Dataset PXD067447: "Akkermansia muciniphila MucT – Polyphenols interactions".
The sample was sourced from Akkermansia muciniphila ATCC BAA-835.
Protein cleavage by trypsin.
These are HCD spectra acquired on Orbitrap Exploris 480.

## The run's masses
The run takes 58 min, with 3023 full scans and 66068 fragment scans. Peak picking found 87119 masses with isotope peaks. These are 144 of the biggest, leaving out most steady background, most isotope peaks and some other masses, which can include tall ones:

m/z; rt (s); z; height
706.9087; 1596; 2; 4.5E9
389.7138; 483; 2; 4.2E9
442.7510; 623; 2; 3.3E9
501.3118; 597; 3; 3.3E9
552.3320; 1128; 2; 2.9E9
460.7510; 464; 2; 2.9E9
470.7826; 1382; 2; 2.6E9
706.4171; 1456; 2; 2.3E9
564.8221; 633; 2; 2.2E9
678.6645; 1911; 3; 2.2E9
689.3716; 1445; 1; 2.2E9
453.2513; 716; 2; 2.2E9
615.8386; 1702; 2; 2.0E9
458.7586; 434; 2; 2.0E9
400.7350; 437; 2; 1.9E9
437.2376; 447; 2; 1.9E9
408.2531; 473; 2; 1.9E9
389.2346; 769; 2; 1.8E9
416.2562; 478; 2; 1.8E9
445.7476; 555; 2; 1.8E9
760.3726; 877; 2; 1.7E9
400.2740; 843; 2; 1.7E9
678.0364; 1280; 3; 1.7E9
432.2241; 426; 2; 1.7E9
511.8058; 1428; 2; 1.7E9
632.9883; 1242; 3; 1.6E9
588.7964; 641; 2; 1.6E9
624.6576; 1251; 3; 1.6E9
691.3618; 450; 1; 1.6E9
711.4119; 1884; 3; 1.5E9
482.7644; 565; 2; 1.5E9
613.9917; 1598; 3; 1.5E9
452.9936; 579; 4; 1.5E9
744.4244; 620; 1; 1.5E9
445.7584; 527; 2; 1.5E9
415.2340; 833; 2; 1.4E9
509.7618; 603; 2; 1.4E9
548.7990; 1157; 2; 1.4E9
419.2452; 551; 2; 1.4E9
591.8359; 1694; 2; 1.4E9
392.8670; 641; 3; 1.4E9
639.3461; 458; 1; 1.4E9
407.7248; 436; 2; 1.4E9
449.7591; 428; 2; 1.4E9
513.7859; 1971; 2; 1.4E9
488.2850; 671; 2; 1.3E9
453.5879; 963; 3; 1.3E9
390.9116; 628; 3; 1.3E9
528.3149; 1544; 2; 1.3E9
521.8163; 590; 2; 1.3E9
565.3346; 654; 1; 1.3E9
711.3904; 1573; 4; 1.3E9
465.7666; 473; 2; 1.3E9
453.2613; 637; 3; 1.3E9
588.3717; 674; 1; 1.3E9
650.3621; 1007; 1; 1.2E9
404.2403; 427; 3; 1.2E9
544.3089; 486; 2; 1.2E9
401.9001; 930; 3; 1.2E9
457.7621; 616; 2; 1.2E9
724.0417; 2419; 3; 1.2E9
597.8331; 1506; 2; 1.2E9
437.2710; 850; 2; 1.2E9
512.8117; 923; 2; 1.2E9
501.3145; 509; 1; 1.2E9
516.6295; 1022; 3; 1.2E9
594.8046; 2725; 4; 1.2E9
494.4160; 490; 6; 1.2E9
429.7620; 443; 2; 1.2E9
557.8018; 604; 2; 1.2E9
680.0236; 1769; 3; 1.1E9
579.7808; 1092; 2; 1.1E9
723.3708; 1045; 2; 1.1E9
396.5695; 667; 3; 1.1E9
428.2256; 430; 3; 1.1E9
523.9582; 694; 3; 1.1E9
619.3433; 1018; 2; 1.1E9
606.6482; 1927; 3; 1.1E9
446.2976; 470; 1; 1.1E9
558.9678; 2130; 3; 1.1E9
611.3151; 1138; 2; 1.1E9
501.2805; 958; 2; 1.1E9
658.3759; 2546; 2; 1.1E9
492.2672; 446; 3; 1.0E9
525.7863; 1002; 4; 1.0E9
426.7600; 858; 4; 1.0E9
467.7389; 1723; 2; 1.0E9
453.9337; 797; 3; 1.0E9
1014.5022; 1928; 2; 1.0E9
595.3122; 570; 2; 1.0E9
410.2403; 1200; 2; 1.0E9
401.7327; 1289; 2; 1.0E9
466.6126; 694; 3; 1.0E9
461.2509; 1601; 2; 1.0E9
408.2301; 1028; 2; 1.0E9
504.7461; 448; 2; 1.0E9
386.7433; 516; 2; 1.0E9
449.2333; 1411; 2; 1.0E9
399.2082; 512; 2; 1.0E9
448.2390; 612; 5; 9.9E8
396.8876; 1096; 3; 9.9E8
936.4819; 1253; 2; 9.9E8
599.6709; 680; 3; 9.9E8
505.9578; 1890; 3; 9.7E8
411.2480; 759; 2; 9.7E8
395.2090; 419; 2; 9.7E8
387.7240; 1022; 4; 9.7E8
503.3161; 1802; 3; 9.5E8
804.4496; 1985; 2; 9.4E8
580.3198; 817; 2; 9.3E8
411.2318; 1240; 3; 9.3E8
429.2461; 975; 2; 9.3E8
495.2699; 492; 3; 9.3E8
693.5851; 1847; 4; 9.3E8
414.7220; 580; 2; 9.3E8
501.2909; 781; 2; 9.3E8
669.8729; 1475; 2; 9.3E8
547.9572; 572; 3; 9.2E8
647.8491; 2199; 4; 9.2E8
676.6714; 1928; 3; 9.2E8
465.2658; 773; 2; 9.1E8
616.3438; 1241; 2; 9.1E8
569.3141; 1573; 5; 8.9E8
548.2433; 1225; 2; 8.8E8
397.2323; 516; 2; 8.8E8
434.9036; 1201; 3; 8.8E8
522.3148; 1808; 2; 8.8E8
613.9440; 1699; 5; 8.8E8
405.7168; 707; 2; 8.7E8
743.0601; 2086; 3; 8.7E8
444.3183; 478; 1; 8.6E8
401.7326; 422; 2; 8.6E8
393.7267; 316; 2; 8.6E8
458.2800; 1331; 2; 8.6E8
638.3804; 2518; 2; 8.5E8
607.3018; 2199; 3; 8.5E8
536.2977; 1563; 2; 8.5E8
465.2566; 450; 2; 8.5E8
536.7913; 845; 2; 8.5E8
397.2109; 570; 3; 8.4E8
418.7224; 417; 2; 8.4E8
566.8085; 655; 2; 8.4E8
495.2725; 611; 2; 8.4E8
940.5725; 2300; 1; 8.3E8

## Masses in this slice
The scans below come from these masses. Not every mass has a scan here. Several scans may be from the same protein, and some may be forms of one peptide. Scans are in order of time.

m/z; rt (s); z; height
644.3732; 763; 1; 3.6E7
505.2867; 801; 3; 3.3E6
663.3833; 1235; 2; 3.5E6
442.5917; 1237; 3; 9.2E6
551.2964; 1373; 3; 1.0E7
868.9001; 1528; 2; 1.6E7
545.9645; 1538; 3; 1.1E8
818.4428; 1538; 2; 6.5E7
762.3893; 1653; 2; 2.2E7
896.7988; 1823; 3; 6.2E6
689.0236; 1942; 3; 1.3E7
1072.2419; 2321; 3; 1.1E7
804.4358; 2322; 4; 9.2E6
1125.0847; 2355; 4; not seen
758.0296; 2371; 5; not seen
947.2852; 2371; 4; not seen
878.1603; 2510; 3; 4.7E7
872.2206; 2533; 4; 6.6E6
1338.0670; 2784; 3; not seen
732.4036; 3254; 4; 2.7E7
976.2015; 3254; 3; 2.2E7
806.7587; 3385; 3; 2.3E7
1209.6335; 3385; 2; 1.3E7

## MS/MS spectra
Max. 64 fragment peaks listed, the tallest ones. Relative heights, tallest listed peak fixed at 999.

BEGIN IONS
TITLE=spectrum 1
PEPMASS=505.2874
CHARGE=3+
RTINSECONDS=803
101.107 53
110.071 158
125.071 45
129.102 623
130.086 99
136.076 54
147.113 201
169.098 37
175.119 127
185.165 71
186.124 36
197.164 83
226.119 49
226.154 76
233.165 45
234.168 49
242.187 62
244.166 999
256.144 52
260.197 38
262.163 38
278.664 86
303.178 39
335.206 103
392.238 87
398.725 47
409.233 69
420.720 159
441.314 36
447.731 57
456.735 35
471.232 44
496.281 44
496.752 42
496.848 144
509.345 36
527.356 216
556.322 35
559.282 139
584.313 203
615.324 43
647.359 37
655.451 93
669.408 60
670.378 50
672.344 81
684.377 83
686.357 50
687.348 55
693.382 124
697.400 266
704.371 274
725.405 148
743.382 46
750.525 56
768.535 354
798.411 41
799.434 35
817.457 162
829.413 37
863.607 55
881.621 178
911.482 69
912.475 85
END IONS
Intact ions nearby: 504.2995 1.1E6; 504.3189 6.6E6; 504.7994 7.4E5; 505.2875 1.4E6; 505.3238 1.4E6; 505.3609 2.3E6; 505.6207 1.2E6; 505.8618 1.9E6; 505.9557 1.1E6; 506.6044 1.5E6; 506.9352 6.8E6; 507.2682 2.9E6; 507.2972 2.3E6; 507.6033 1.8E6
Assignment: GQRELIIGDRATGK, fairly high, 90%
Protein: ATP synthase subunit alpha (atpA, B2UNX6)
Assigned peaks:
101.107,imm. K
129.102,y1-H2O
130.086,y1-NH3
147.113,y1
186.124,y2-H2O
409.233,y8²⁺
471.232,b4
556.322,a5
584.313,b5
647.359,y6
669.408,a6
684.377,b13²⁺
686.357,y7-H2O
687.348,y7-NH3
697.400,b6
704.371,y7
799.434,y8-H2O
817.457,y8
Likely interfering peptide: KILKPGILK, charge 2, m/z 505.36; its peaks: b2 242.187, y2 260.197, y5 527.356, y6 655.451, b7 750.525, y7 768.535, b8 863.607, y8 881.621

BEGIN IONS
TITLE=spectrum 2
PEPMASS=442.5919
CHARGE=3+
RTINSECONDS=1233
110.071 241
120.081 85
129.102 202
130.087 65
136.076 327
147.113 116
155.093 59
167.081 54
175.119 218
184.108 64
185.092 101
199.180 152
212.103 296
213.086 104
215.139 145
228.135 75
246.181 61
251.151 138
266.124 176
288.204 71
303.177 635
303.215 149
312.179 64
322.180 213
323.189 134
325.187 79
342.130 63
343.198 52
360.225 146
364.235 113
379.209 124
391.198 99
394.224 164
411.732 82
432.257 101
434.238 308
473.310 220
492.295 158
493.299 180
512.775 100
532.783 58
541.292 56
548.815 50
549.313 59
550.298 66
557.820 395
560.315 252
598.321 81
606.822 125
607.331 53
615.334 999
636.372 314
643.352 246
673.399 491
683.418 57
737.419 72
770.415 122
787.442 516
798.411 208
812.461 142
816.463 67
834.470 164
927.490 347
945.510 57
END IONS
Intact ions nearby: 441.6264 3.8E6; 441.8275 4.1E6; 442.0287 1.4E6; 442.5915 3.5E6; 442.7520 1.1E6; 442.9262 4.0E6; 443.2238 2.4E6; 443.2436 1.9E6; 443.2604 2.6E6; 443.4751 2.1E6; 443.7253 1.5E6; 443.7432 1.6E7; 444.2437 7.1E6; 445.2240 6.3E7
Assignment: LIHQPTYLNVK, high, 99%
Protein: PfkB domain protein (Amuc_0075, B2ULD1)
Assigned peaks:
110.071,imm. H
129.102,y1-H2O
130.087,y1-NH3
136.076,imm. Y
147.113,y1
199.180,a2
246.181,y2
343.198,y3-NH3
360.225,y3
364.235,b3
379.209,int IHQ
391.198,int YLN
473.310,y4
492.295,b4
541.292,y9-H2O²⁺
550.298,y9²⁺
636.372,y5
737.419,y6
816.463,y7-H2O
834.470,y7
945.510,y8-NH3

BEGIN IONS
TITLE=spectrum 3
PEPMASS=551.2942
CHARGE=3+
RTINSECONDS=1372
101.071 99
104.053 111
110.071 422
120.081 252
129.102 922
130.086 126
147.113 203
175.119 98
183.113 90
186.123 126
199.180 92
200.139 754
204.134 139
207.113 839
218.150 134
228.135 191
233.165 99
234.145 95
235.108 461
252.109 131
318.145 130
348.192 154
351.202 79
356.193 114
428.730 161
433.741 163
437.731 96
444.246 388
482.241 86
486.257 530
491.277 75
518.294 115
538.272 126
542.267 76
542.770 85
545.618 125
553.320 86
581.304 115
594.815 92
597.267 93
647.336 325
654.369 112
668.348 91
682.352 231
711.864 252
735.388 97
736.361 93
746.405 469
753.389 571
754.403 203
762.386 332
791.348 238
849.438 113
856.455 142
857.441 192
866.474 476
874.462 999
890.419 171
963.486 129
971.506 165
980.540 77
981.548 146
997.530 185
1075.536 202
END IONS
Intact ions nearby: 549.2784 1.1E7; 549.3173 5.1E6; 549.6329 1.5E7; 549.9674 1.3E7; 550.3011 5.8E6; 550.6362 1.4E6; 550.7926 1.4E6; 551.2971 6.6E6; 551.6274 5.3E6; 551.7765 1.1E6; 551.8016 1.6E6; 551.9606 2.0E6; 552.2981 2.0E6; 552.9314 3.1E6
Assignment: KTSFIGKVGHDMFGK, high, 99%
Protein: PfkB domain protein (Amuc_0075, B2ULD1)
Assigned peaks:
104.053,imm. M
110.071,imm. H
120.081,imm. F
129.102,y1-H2O
130.086,y1-NH3
147.113,y1
186.123,y2-H2O
204.134,y2
348.192,int SFI
351.202,y3
482.241,y4
538.272,y10²⁺
545.618,precursor-NH3³⁺
594.815,y11²⁺
597.267,y5
668.348,y12²⁺
711.864,y13²⁺
753.389,b14²⁺
762.386,y14²⁺
791.348,y7
890.419,y8
1075.536,y10

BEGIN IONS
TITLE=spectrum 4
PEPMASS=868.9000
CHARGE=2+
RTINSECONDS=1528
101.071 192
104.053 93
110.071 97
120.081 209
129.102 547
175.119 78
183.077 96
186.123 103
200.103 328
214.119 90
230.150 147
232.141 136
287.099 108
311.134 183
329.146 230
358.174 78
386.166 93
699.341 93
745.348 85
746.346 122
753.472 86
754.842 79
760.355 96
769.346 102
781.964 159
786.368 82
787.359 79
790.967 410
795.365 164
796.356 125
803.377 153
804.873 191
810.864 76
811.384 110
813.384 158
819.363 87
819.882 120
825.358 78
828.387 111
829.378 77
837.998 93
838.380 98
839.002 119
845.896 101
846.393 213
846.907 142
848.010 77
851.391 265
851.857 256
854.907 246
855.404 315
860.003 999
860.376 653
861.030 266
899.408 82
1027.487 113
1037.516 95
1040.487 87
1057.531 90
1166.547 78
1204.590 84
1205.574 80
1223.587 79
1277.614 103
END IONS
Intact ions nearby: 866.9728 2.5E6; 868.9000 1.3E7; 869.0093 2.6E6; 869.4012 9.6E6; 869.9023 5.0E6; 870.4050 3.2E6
Assignment: unknown

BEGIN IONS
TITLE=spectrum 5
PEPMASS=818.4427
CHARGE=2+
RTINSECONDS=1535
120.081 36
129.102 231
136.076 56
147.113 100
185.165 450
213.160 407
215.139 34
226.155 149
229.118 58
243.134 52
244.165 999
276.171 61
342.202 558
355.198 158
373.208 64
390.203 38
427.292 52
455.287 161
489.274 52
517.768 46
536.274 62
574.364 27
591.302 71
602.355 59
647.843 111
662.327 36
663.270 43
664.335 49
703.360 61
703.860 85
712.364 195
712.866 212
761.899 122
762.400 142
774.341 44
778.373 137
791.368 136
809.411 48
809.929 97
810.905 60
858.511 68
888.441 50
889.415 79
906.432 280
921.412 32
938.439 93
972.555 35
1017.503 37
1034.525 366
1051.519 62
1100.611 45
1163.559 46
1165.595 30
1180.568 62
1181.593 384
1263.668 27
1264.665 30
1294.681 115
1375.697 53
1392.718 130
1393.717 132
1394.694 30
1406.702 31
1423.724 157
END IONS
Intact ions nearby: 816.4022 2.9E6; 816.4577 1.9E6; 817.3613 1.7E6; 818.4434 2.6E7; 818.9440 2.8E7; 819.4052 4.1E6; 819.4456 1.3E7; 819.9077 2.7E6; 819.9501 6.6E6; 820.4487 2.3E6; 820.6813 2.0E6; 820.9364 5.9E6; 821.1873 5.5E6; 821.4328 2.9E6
Assignment: IVELFKQNQYEPK, high, 99%
Protein: ATP synthase subunit alpha (atpA, B2UNX6)
Assigned peaks:
120.081,imm. F
129.102,y1-H2O
136.076,imm. Y
147.113,y1
185.165,a2
213.160,b2
215.139,int EL-CO
226.155,y2-H2O
229.118,int VE
243.134,int EL
244.165,y2
276.171,int FK
342.202,b3
355.198,y3-H2O
373.208,y3
390.203,int ELF
427.292,a4
455.287,b4
489.274,int VELF
517.768,y8²⁺
536.274,y4
574.364,a5
591.302,y9²⁺
602.355,b5
647.843,y10²⁺
664.335,y5
703.360,y11-H2O²⁺
703.860,y11-H2O²⁺+i
712.364,y11²⁺
712.866,y11²⁺+i
761.899,y12²⁺
762.400,y12²⁺+i
778.373,y6
809.929,precursor-NH3²⁺
858.511,b7
906.432,y7
972.555,b8
1017.503,y8-NH3
1034.525,y8
1100.611,b9
1181.593,y9
1263.668,b10
1264.665,b10+i
1294.681,y10
1375.697,b11-NH3
1392.718,b11
1393.717,b11+i
1406.702,y11-NH3
1423.724,y11

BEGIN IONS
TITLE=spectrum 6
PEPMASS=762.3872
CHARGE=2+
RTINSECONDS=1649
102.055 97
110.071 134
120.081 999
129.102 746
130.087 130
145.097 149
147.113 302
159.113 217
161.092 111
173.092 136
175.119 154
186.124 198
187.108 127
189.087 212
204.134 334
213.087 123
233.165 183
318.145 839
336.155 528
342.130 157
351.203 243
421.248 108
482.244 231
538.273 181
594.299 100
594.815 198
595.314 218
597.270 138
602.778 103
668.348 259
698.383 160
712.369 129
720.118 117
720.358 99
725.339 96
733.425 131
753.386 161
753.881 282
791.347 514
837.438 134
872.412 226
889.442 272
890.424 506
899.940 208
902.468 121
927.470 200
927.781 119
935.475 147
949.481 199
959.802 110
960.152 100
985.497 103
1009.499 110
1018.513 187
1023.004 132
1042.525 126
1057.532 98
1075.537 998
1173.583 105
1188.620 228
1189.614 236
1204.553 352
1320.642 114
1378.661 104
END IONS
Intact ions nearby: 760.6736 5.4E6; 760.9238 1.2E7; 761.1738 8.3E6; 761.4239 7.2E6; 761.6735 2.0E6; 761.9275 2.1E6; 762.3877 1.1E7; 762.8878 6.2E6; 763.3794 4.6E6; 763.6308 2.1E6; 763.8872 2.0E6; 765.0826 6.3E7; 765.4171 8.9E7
Compared with scan 3, this peptide measures about 128.10 Da lighter. Recurring here: scan 3's y4, y5, y7, y8, y10, y10²⁺, y11²⁺ and y12²⁺.
Assignment: TSFIGKVGHDMFGK, high, 99%
Protein: PfkB domain protein (Amuc_0075, B2ULD1)
Assigned peaks:
110.071,imm. H
120.081,imm. F
129.102,y1-H2O
130.087,y1-NH3
147.113,y1
161.092,a2
186.124,y2-H2O
187.108,y2-NH3
189.087,b2
204.134,y2
318.145,b3-H2O
336.155,b3
351.203,y3
482.244,y4
538.273,y10²⁺
594.815,y11²⁺
595.314,y11²⁺+i
597.270,y5
668.348,y12²⁺
733.425,b7
753.386,precursor-H2O²⁺
753.881,precursor-NH3²⁺
791.347,y7
872.412,y8-H2O
890.424,y8
1018.513,y9
1042.525,b10
1057.532,y10-H2O
1075.537,y10
1173.583,b11
1188.620,y11
1189.614,y11+i
1320.642,b12

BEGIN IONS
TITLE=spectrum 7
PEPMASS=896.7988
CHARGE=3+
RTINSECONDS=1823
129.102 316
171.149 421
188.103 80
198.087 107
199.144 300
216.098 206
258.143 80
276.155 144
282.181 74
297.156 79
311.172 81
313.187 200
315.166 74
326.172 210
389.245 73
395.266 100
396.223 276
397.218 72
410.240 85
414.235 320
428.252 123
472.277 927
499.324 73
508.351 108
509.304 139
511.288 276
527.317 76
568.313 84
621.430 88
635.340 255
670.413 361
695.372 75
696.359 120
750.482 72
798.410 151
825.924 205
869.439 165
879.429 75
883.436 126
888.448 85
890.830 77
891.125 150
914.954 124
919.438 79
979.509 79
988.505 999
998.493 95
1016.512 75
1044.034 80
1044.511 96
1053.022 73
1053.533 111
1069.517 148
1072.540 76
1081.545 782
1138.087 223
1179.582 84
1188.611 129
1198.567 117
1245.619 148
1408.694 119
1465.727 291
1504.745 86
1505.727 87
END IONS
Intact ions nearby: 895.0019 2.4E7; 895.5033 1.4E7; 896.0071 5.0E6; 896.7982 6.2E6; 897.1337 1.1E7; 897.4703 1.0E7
Assignment: VVNTLGEPIDGKGPIEAEAYYPVEK, high, 99%
Protein: ATP synthase subunit alpha (atpA, B2UNX6)
Assigned peaks:
129.102,y1-H2O
171.149,a2
188.103,int NT-CO
198.087,int NT-H2O
199.144,b2
216.098,int NT
258.143,y2-H2O
276.155,y2
297.156,int VNT-H2O
313.187,b3
315.166,int VNT
326.172,int PID
396.223,b4-H2O
414.235,b4
428.252,int VNTL
472.277,y4
499.324,a5
509.304,b5-H2O
511.288,int PIDGK
527.317,b5
568.313,int PIDGKG
635.340,y5
695.372,b7-H2O
696.359,b7-NH3
798.410,y6
825.924,y15²⁺
869.439,y7
883.436,y16²⁺
891.125,precursor-NH3³⁺
979.509,y18-H2O²⁺
988.505,y18²⁺
998.493,y8
1044.034,y19-H2O²⁺
1044.511,y19-NH3²⁺
1053.022,y19²⁺
1053.533,y19²⁺+i
1069.517,y9
1072.540,y20-H2O²⁺
1081.545,y20²⁺
1138.087,y21²⁺
1179.582,y22-H2O²⁺
1188.611,y22²⁺
1198.567,y10
1245.619,y23²⁺
1408.694,y12
1465.727,y13

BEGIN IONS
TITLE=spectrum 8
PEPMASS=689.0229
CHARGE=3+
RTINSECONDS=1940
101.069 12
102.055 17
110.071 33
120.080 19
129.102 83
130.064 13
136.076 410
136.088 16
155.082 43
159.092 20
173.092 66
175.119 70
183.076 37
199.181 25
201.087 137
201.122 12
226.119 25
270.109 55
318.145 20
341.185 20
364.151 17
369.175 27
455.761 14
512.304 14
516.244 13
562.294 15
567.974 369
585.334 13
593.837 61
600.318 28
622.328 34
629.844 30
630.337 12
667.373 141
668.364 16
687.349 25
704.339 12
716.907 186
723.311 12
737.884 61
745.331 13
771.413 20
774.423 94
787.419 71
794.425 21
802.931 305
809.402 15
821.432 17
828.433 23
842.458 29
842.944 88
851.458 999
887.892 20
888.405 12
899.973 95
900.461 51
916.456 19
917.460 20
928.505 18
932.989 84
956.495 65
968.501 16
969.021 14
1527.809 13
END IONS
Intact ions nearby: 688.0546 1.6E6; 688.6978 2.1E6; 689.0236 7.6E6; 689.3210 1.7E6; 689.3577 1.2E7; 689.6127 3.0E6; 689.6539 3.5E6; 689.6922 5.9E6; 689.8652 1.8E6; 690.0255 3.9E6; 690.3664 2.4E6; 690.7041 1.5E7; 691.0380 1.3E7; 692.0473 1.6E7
Assignment: EAYPGDVFYLHSRLLER, high, 99%
Protein: ATP synthase subunit alpha (atpA, B2UNX6)
Assigned peaks:
102.055,a1
110.071,imm. H
120.080,imm. F
136.076,imm. Y
155.082,int PG
173.092,a2
175.119,y1
183.076,b2-H2O
201.087,b2
270.109,int PGD
318.145,int YPG
364.151,b3
369.175,int PGDV
455.761,y7²⁺
512.304,y8²⁺
516.244,int PGDVF
567.974,y14³⁺
593.837,y9²⁺
622.328,y15³⁺
667.373,y10²⁺
716.907,y11²⁺
774.423,y12²⁺
794.425,y13-NH3²⁺
802.931,y13²⁺
842.458,y14-H2O²⁺
842.944,y14-NH3²⁺
851.458,y14²⁺
932.989,y15²⁺
968.501,y16²⁺
Likely interfering peptide: LREVSWGQPQVTDASHLVVFCARR, charge 4, m/z 689.36; its peaks: b5 585.334, b6 771.413, b7 828.433, b8 956.495

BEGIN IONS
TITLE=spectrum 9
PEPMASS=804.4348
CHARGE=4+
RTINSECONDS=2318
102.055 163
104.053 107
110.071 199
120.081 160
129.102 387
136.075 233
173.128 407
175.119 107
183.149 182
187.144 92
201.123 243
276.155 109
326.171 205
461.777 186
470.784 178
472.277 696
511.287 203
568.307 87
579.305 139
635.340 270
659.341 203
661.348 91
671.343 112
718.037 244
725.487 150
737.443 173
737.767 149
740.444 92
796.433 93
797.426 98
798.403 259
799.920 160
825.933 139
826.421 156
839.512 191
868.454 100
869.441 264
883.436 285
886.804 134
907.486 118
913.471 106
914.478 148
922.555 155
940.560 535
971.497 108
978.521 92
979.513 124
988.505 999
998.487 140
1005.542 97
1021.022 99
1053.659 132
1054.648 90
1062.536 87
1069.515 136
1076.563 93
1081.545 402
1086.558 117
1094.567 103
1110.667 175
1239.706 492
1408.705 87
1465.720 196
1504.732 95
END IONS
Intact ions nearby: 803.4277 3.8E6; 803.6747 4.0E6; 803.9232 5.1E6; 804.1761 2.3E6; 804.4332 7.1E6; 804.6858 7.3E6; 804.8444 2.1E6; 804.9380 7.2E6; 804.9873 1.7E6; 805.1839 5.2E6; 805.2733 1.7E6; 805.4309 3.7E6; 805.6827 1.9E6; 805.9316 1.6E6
Relative to scan 7, this peptide measures about 526.34 Da heavier. The peaks in common include scan 7's y8, y9, y12, y13, y15²⁺, y16²⁺, y18²⁺ and y20²⁺. Moved by the same mass: that scan's b3 to 839.512 (b8 here), b4 to 940.560 (b9 here).
Assignment: SLLGRVVNTLGEPIDGKGPIEAEAYYPVEK, high, 98%
Protein: ATP synthase subunit alpha (atpA, B2UNX6)
Assigned peaks:
102.055,imm. E
129.102,y1-H2O
136.075,imm. Y
173.128,a2
201.123,b2
276.155,y2
326.171,int PID
461.777,b9-H2O²⁺
470.784,b9²⁺
472.277,y4
511.287,int PIDGK
568.307,int PIDGKG
635.340,y5
659.341,y18³⁺
798.403,y6
799.920,precursor-H2O⁴⁺
825.933,y15²⁺
839.512,b8
869.441,y7
883.436,y16²⁺
922.555,b9-H2O
940.560,b9
979.513,y18-H2O²⁺
988.505,y18²⁺
998.487,y8
1005.542,y28³⁺
1069.515,y9
1081.545,y20²⁺
1110.667,b11
1239.706,b12
1408.705,y12
1465.720,y13

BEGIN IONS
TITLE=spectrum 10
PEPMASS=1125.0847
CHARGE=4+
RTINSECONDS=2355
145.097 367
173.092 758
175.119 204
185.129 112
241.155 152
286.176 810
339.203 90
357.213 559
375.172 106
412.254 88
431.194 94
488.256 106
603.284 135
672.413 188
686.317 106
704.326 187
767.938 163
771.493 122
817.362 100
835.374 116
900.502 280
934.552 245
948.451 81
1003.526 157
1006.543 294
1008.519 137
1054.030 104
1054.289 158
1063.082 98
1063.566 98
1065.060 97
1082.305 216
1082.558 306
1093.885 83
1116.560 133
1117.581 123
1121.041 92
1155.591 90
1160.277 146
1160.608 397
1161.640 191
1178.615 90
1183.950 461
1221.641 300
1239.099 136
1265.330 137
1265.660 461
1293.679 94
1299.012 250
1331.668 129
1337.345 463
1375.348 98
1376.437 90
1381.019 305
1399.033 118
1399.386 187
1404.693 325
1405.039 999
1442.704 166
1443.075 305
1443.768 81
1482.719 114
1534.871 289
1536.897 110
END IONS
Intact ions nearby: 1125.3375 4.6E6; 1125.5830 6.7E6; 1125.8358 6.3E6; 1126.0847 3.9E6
Assignment: TAIAMDTMIAQAEQNRLAEEGKLPDHQPLYNIYVAIGQKR, high, 99%
Protein: ATP synthase subunit alpha (atpA, B2UNX6)
Assigned peaks:
145.097,a2
173.092,b2
175.119,y1
185.129,int AI
286.176,b3
339.203,b4-H2O
357.213,b4
431.194,int IAMD
488.256,b5
603.284,b6
672.413,y6
686.317,b7-H2O
704.326,b7
767.938,y13²⁺
771.493,y7
817.362,b8-H2O
835.374,b8
900.502,y15²⁺
934.552,y8
948.451,b9
1006.543,y17²⁺
1063.082,y18²⁺
1117.581,y29³⁺
1160.277,y30³⁺
1160.608,y30³⁺+i
1183.950,y31³⁺
1221.641,y32³⁺
1265.330,y33³⁺
1265.660,y33³⁺+i
1299.012,y34³⁺
1337.345,b36³⁺
1381.019,y36³⁺
1399.033,b38³⁺
1404.693,y37³⁺
1405.039,y37³⁺+i
1534.871,y13

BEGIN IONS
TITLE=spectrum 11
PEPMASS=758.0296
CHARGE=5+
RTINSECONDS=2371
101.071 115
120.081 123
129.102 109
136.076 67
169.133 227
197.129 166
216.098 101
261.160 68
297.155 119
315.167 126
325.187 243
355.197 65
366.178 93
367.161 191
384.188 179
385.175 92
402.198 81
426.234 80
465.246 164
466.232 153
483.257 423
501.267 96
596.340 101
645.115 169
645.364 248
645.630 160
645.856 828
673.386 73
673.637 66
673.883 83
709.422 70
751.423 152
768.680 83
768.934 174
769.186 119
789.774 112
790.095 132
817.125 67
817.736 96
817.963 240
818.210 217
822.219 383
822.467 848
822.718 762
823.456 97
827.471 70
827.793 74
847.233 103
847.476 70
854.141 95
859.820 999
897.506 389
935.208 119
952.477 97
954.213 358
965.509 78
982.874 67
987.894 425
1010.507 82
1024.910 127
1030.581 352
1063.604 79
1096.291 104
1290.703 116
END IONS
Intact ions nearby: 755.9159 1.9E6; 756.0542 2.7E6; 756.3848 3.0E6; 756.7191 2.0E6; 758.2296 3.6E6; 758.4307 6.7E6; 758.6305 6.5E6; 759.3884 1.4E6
Assignment: QSVSVPVQTGILPIDAMIPIGRGQRELIIGDRATGK, fairly high, 90%
Protein: ATP synthase subunit alpha (atpA, B2UNX6)
Assigned peaks:
101.071,a1
129.102,y1-H2O
216.098,b2
297.155,b3-H2O
315.167,b3
325.187,int PVQ
384.188,b4-H2O
385.175,b4-NH3
402.198,b4
426.234,int PVQT
483.257,b5-H2O
501.267,b5
596.340,int PVQTGI
751.423,y21³⁺
789.774,y22³⁺
827.471,y23³⁺
859.820,y24³⁺
897.506,y25³⁺
935.208,y26³⁺
954.213,y27³⁺
965.509,b10-H2O
987.894,y28³⁺
1030.581,y29³⁺
1063.604,y30³⁺

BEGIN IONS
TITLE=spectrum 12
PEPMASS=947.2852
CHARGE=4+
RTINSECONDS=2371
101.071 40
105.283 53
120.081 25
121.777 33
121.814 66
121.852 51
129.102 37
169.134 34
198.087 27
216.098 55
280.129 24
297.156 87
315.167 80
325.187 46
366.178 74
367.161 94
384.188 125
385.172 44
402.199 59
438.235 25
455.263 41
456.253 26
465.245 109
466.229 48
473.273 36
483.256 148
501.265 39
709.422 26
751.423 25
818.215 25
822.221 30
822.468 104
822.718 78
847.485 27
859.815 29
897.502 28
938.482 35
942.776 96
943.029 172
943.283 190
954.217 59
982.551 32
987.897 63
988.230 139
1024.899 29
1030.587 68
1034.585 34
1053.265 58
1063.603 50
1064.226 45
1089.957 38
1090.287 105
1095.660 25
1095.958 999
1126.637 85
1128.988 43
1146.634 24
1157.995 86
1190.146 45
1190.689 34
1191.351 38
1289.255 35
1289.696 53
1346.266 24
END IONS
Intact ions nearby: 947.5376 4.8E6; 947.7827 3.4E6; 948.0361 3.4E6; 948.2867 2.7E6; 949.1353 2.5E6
Same neutral mass as scan 11, at another charge and at about the same time. Shared peaks include scan 11's b5, y21³⁺, y24³⁺, y25³⁺, y27³⁺, y28³⁺, y29³⁺ and y30³⁺.
Assignment: QSVSVPVQTGILPIDAMIPIGRGQRELIIGDRATGK, fairly high, 90%
Protein: ATP synthase subunit alpha (atpA, B2UNX6)
Assigned peaks:
101.071,a1
129.102,y1-H2O
198.087,b2-H2O
216.098,b2
297.156,b3-H2O
315.167,b3
325.187,int PVQ
384.188,b4-H2O
385.172,b4-NH3
402.199,b4
473.273,a5
483.256,b5-H2O
501.265,b5
751.423,y21³⁺
859.815,y24³⁺
897.502,y25³⁺
942.776,precursor-H2O⁴⁺
943.029,precursor-NH3⁴⁺
943.283,precursor-NH3⁴⁺+i
954.217,y27³⁺
987.897,y28³⁺
988.230,y28³⁺+i
1030.587,y29³⁺
1063.603,y30³⁺
1095.958,y31³⁺
1126.637,y21²⁺
1128.988,y32³⁺
1157.995,y33³⁺
1289.696,b13-NH3

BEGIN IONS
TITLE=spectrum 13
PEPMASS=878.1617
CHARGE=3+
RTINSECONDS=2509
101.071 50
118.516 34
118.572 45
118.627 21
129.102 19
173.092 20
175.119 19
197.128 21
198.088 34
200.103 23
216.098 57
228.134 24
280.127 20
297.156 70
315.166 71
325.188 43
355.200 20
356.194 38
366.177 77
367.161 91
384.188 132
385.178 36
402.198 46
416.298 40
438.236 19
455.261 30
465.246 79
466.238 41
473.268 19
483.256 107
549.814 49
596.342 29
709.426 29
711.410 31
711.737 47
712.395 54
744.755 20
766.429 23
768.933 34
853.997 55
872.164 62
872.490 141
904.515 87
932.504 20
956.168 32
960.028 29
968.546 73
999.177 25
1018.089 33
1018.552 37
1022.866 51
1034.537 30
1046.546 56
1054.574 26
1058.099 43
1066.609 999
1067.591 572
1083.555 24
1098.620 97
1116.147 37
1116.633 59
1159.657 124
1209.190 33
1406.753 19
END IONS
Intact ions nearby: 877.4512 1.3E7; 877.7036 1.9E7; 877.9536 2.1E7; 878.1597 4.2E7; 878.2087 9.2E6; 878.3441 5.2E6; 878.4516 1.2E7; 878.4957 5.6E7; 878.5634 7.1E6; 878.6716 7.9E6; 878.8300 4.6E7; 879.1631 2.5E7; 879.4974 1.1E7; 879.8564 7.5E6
Against scan 11, this peptide measures about 1153.65 Da lighter. Recurring here: scan 11's b2, b3 and b4.
Assignment: QSVSVPVQTGILPIDAMIPIGRGQR, high, 99%
Protein: ATP synthase subunit alpha (atpA, B2UNX6)
Assigned peaks:
101.071,a1
175.119,y1
197.128,int VP
198.088,b2-H2O
216.098,b2
228.134,int VQ
297.156,b3-H2O
315.166,b3
325.188,int PVQ
384.188,b4-H2O
402.198,b4
483.256,b5-H2O
549.814,y10²⁺
596.342,int PVQTGI
712.395,y13²⁺
766.429,y7-NH3
768.933,y14²⁺
853.997,y16²⁺
872.164,precursor-H2O³⁺
872.490,precursor-NH3³⁺
904.515,y17²⁺
960.028,y18-NH3²⁺
968.546,y18²⁺
1018.089,y19²⁺
1058.099,y20-NH3²⁺
1066.609,y20²⁺
1098.620,y10
1116.147,y21²⁺
1159.657,y22²⁺
1209.190,y23²⁺
1406.753,y13-NH3

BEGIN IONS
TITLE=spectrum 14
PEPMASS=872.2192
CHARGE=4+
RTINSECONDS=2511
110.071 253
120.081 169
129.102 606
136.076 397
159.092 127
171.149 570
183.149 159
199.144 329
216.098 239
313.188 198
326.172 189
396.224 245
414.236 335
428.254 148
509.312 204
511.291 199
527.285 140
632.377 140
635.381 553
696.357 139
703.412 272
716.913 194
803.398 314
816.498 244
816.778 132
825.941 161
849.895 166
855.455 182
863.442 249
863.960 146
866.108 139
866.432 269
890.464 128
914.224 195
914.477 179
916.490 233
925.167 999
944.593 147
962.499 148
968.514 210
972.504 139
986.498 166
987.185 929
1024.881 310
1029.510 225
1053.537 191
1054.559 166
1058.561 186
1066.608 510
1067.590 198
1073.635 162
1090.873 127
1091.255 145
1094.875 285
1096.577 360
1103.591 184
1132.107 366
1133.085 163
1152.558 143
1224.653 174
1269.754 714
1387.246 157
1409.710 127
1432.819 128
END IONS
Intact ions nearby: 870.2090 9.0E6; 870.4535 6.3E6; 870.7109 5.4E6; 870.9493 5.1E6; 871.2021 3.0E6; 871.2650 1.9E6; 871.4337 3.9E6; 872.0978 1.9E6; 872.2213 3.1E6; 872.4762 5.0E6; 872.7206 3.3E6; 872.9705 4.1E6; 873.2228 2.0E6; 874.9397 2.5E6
Compared with scan 7, the neutral mass is about 797.47 Da heavier. Shared peaks include that scan's b2, b3 and b4. Moved by the same mass, divided by the ion's charge: that scan's y2 to 1073.635 (y10 here), y4 to 1269.754 (y12 here), y5 to 1432.819 (y13 here), y15²⁺ to 1224.653 (y23²⁺ here), y18²⁺ to 1387.246 (y26²⁺ here).
Assignment: VVNTLGEPIDGKGPIEAEAYYPVEKIASGIISR, fairly high, 90%
Protein: ATP synthase subunit alpha (atpA, B2UNX6)
Assigned peaks:
136.076,imm. Y
171.149,a2
199.144,b2
216.098,int NT
313.188,b3
326.172,int PID
396.224,b4-H2O
414.236,b4
428.254,int VNTL
509.312,b5-H2O
511.291,int PIDGK
632.377,y6
635.381,y12²⁺
696.357,b7-NH3
703.412,y7
716.913,y13²⁺
816.498,y8
816.778,y23³⁺
925.167,y26³⁺
944.593,y9
987.185,y28³⁺
1024.881,y29³⁺
1058.561,y30³⁺
1073.635,y10
1096.577,y31³⁺
1103.591,y20²⁺
1132.107,y21²⁺
1224.653,y23²⁺
1269.754,y12
1387.246,y26²⁺
1432.819,y13

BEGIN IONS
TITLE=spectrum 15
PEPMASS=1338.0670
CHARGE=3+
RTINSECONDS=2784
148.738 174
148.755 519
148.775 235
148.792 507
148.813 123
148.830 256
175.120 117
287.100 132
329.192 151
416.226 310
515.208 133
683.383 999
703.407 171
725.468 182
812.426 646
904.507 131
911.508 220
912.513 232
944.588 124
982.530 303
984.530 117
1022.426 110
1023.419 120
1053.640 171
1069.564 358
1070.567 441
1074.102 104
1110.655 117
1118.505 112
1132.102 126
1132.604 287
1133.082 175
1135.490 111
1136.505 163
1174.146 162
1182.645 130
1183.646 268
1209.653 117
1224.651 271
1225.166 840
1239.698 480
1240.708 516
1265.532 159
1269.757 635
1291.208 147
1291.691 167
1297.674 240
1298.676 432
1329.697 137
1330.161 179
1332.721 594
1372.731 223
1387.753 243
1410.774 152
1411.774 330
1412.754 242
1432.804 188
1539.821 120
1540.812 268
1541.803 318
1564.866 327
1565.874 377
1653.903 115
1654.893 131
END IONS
Relative to scan 14, the neutral mass is about 526.33 Da heavier. The peaks in common include scan 14's y7, y9, y12, y13, y21²⁺ and y23²⁺. Shifted by that mass: that scan's b2 to 725.468 (b7 here).
Assignment: SLLGRVVNTLGEPIDGKGPIEAEAYYPVEKIASGIISR, fairly high, 90%
Protein: ATP synthase subunit alpha (atpA, B2UNX6)
Assigned peaks:
175.120,y1
703.407,y7
725.468,b7
944.588,y9
1053.640,b10
1110.655,b11
1132.102,y21²⁺
1132.604,y21²⁺+i
1224.651,y23²⁺
1239.698,b12
1240.708,b12+i
1269.757,y12
1329.697,y25-H2O²⁺
1432.804,y13
1564.866,b15
1565.874,b15+i
Likely interfering peptide: NGDLDYTDQLELDLSAVEPAVSGPR, charge 2, m/z 1337.64; its peaks: b3 287.100, y3 329.192, y4 416.226, b5 515.208, y7 683.383, y8 812.426, y10 982.530, y11 1069.564, b10 1135.490, y12 1182.645, y13 1297.674

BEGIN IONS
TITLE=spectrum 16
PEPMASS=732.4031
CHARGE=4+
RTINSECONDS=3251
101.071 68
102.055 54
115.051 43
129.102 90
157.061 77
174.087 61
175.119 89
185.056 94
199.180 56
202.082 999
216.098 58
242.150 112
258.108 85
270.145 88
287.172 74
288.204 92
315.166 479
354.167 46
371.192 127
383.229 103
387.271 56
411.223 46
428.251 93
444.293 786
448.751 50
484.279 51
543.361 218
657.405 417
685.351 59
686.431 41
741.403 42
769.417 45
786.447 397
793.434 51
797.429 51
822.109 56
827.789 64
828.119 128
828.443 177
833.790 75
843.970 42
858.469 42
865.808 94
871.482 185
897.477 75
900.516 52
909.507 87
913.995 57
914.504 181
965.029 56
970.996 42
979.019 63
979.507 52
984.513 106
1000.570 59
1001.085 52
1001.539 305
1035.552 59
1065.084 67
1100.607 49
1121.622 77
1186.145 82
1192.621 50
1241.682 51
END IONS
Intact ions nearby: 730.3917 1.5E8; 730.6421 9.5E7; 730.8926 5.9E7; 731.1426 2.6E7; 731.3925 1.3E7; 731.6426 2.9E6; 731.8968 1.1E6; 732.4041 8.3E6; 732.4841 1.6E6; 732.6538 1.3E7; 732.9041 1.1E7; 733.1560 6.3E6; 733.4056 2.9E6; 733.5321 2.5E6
Assignment: SNILQELEAEIKKATASVSQENVGVIR, high, 99%
Protein: ATP synthase subunit alpha (atpA, B2UNX6)
Assigned peaks:
101.071,imm. Q
102.055,imm. E
174.087,a2
175.119,y1
185.056,b2-NH3
202.082,b2
216.098,int SQ
242.150,int LQ
258.108,int QE
287.172,a3
288.204,y2
315.166,b3
371.192,int LQE
387.271,y3
411.223,b4-NH3
428.251,b4
444.293,y4
448.751,y8-H2O²⁺
484.279,int ILQE
543.361,y5
657.405,y6
685.351,b6
769.417,y7-NH3
786.447,y7
828.443,b23³⁺
833.790,y23³⁺
871.482,y24³⁺
897.477,y8-NH3
900.516,y17²⁺
913.995,b17²⁺
914.504,y8
984.513,y9-NH3
1000.570,y19²⁺
1001.539,y9
1065.084,y20²⁺
1100.607,y10
1121.622,y21²⁺
1186.145,y22²⁺
1192.621,b22²⁺

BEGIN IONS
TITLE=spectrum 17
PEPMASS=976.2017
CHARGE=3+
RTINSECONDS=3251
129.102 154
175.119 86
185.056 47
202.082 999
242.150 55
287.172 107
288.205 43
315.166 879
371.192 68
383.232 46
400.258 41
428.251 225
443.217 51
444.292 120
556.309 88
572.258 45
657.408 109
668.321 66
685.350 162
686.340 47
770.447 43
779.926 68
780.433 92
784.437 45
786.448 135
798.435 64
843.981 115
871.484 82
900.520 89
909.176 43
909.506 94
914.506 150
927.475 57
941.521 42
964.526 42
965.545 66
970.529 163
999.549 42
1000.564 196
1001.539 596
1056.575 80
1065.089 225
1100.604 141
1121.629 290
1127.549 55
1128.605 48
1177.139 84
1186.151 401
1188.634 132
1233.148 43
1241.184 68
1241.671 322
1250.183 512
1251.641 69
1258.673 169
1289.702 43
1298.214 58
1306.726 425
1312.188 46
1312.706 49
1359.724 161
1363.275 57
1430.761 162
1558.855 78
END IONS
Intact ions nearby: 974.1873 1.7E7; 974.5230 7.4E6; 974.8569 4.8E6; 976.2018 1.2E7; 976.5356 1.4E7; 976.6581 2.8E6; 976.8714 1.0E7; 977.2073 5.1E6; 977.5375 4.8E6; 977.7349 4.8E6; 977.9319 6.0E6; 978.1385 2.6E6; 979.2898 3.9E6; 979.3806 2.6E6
Same neutral mass as scan 16, at another charge and at about the same time. The peaks in common include scan 16's y9, y10, y17²⁺, y19²⁺, y20²⁺, y21²⁺, y22²⁺ and y24³⁺.
Assignment: SNILQELEAEIKKATASVSQENVGVIR, high, 99%
Protein: ATP synthase subunit alpha (atpA, B2UNX6)
Assigned peaks:
175.119,y1
185.056,b2-NH3
202.082,b2
242.150,int LQ
287.172,a3
288.205,y2
315.166,b3
371.192,int LQE
400.258,a4
428.251,b4
443.217,int ELEA
444.292,y4
556.309,b5
657.408,y6
668.321,b6-NH3
685.350,b6
779.926,y15²⁺
780.433,b7-H2O
784.437,b14²⁺
786.448,y7
798.435,b7
843.981,y16²⁺
871.484,y24³⁺
900.520,y17²⁺
909.176,y25³⁺
909.506,y25³⁺+i
914.506,y8
927.475,b8
970.529,precursor-NH3³⁺
1000.564,y19²⁺
1001.539,y9
1056.575,y20-NH3²⁺
1065.089,y20²⁺
1100.604,y10
1121.629,y21²⁺
1127.549,b10
1177.139,y22-H2O²⁺
1186.151,y22²⁺
1233.148,b23-H2O²⁺
1241.184,y23-H2O²⁺
1241.671,y12-NH3
1250.183,y23²⁺
1258.673,y12
1298.214,y24-NH3²⁺
1306.726,y24²⁺
1359.724,y13
1363.275,y25²⁺
1430.761,y14
1558.855,y15

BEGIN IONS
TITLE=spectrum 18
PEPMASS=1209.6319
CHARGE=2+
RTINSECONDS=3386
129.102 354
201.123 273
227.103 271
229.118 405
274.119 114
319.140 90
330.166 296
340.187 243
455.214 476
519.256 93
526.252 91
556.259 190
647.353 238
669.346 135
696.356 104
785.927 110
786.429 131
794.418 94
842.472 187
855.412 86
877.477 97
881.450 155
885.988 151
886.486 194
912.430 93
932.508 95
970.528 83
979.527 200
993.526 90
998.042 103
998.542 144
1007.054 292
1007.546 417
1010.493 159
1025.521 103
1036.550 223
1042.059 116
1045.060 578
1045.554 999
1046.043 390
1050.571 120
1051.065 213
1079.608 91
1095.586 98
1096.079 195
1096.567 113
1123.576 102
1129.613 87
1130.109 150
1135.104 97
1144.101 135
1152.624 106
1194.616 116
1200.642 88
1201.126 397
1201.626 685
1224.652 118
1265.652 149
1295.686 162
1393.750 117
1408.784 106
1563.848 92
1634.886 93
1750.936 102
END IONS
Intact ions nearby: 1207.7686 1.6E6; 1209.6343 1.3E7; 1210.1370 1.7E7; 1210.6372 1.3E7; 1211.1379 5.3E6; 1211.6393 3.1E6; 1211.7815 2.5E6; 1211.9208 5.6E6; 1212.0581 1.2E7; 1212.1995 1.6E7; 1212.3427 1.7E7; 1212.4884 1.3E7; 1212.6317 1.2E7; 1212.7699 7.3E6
Assignment: DLTPEIDAGLKAAIESFKLSWN, high, 99%
Protein: ATP synthase subunit alpha (atpA, B2UNX6)
Assigned peaks:
201.123,a2
227.103,int PE
229.118,b2
274.119,int SW
319.140,y2
330.166,b3
340.187,int PEI
455.214,int PEID
519.256,y4
526.252,int PEIDA
556.259,b5
647.353,y5
669.346,b6
794.418,y6
855.412,b8
881.450,y7
912.430,b9
998.042,b19-H2O²⁺
998.542,b19-NH3²⁺
1007.054,b19²⁺
1010.493,y8
1025.521,b10
1036.550,y19-NH3²⁺
1042.059,b20-NH3²⁺
1045.060,y19²⁺
1045.554,y19²⁺+i
1050.571,b20²⁺
1051.065,b20²⁺+i
1095.586,y20²⁺
1096.079,y20²⁺+i
1123.576,y9
1135.104,b21-NH3²⁺
1194.616,y10
1200.642,precursor-H2O²⁺
1201.126,precursor-NH3²⁺
1201.626,precursor-NH3²⁺+i
1224.652,b12
1265.652,y11
1295.686,b13
1393.750,y12
1408.784,b14
1563.848,y14
1634.886,y15

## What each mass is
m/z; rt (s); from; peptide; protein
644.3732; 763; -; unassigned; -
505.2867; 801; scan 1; GQRELIIGDRATGK; atpA
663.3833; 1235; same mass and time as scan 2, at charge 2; LIHQPTYLNVK; PfkB domain protein (B2ULD1)
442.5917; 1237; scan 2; LIHQPTYLNVK; PfkB domain protein (B2ULD1)
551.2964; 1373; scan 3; KTSFIGKVGHDMFGK; PfkB domain protein (B2ULD1)
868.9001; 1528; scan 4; unassigned; -
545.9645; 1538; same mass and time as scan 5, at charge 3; IVELFKQNQYEPK; atpA
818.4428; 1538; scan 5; IVELFKQNQYEPK; atpA
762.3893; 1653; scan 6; TSFIGKVGHDMFGK; PfkB domain protein (B2ULD1)
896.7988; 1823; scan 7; VVNTLGEPIDGKGPIEAEAYYPVEK; atpA
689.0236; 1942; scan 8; EAYPGDVFYLHSRLLER; atpA
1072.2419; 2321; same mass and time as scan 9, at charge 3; SLLGRVVNTLGEPIDGKGPIEAEAYYPVEK; atpA
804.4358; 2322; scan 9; SLLGRVVNTLGEPIDGKGPIEAEAYYPVEK; atpA
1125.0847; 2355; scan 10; TAIAMDTMIAQAEQNRLAEEGKLPDHQPLYNIYVAIGQKR; atpA
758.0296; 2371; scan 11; QSVSVPVQTGILPIDAMIPIGRGQRELIIGDRATGK; atpA
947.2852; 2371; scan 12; QSVSVPVQTGILPIDAMIPIGRGQRELIIGDRATGK; atpA
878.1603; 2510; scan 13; QSVSVPVQTGILPIDAMIPIGRGQR; atpA
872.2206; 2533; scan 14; VVNTLGEPIDGKGPIEAEAYYPVEKIASGIISR; atpA
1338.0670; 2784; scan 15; SLLGRVVNTLGEPIDGKGPIEAEAYYPVEKIASGIISR; atpA
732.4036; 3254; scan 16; SNILQELEAEIKKATASVSQENVGVIR; atpA
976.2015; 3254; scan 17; SNILQELEAEIKKATASVSQENVGVIR; atpA
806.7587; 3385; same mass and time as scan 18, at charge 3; DLTPEIDAGLKAAIESFKLSWN; atpA
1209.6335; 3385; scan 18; DLTPEIDAGLKAAIESFKLSWN; atpA

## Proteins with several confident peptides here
- Scans 1, 5, 7, 8, 9, 10, 11, 12, 13, 14, 15, 16, 17 and 18: 12 peptides of ATP synthase subunit alpha (atpA, B2UNX6). These scans cover residues 2-28, 98-211, 293-309, 425-437 and 489-510 of its 510 residues.
- Scans 2, 3 and 6: 3 peptides of PfkB domain protein (Amuc_0075, B2ULD1). These scans cover residues 83-97 and 275-285 of its 355 residues.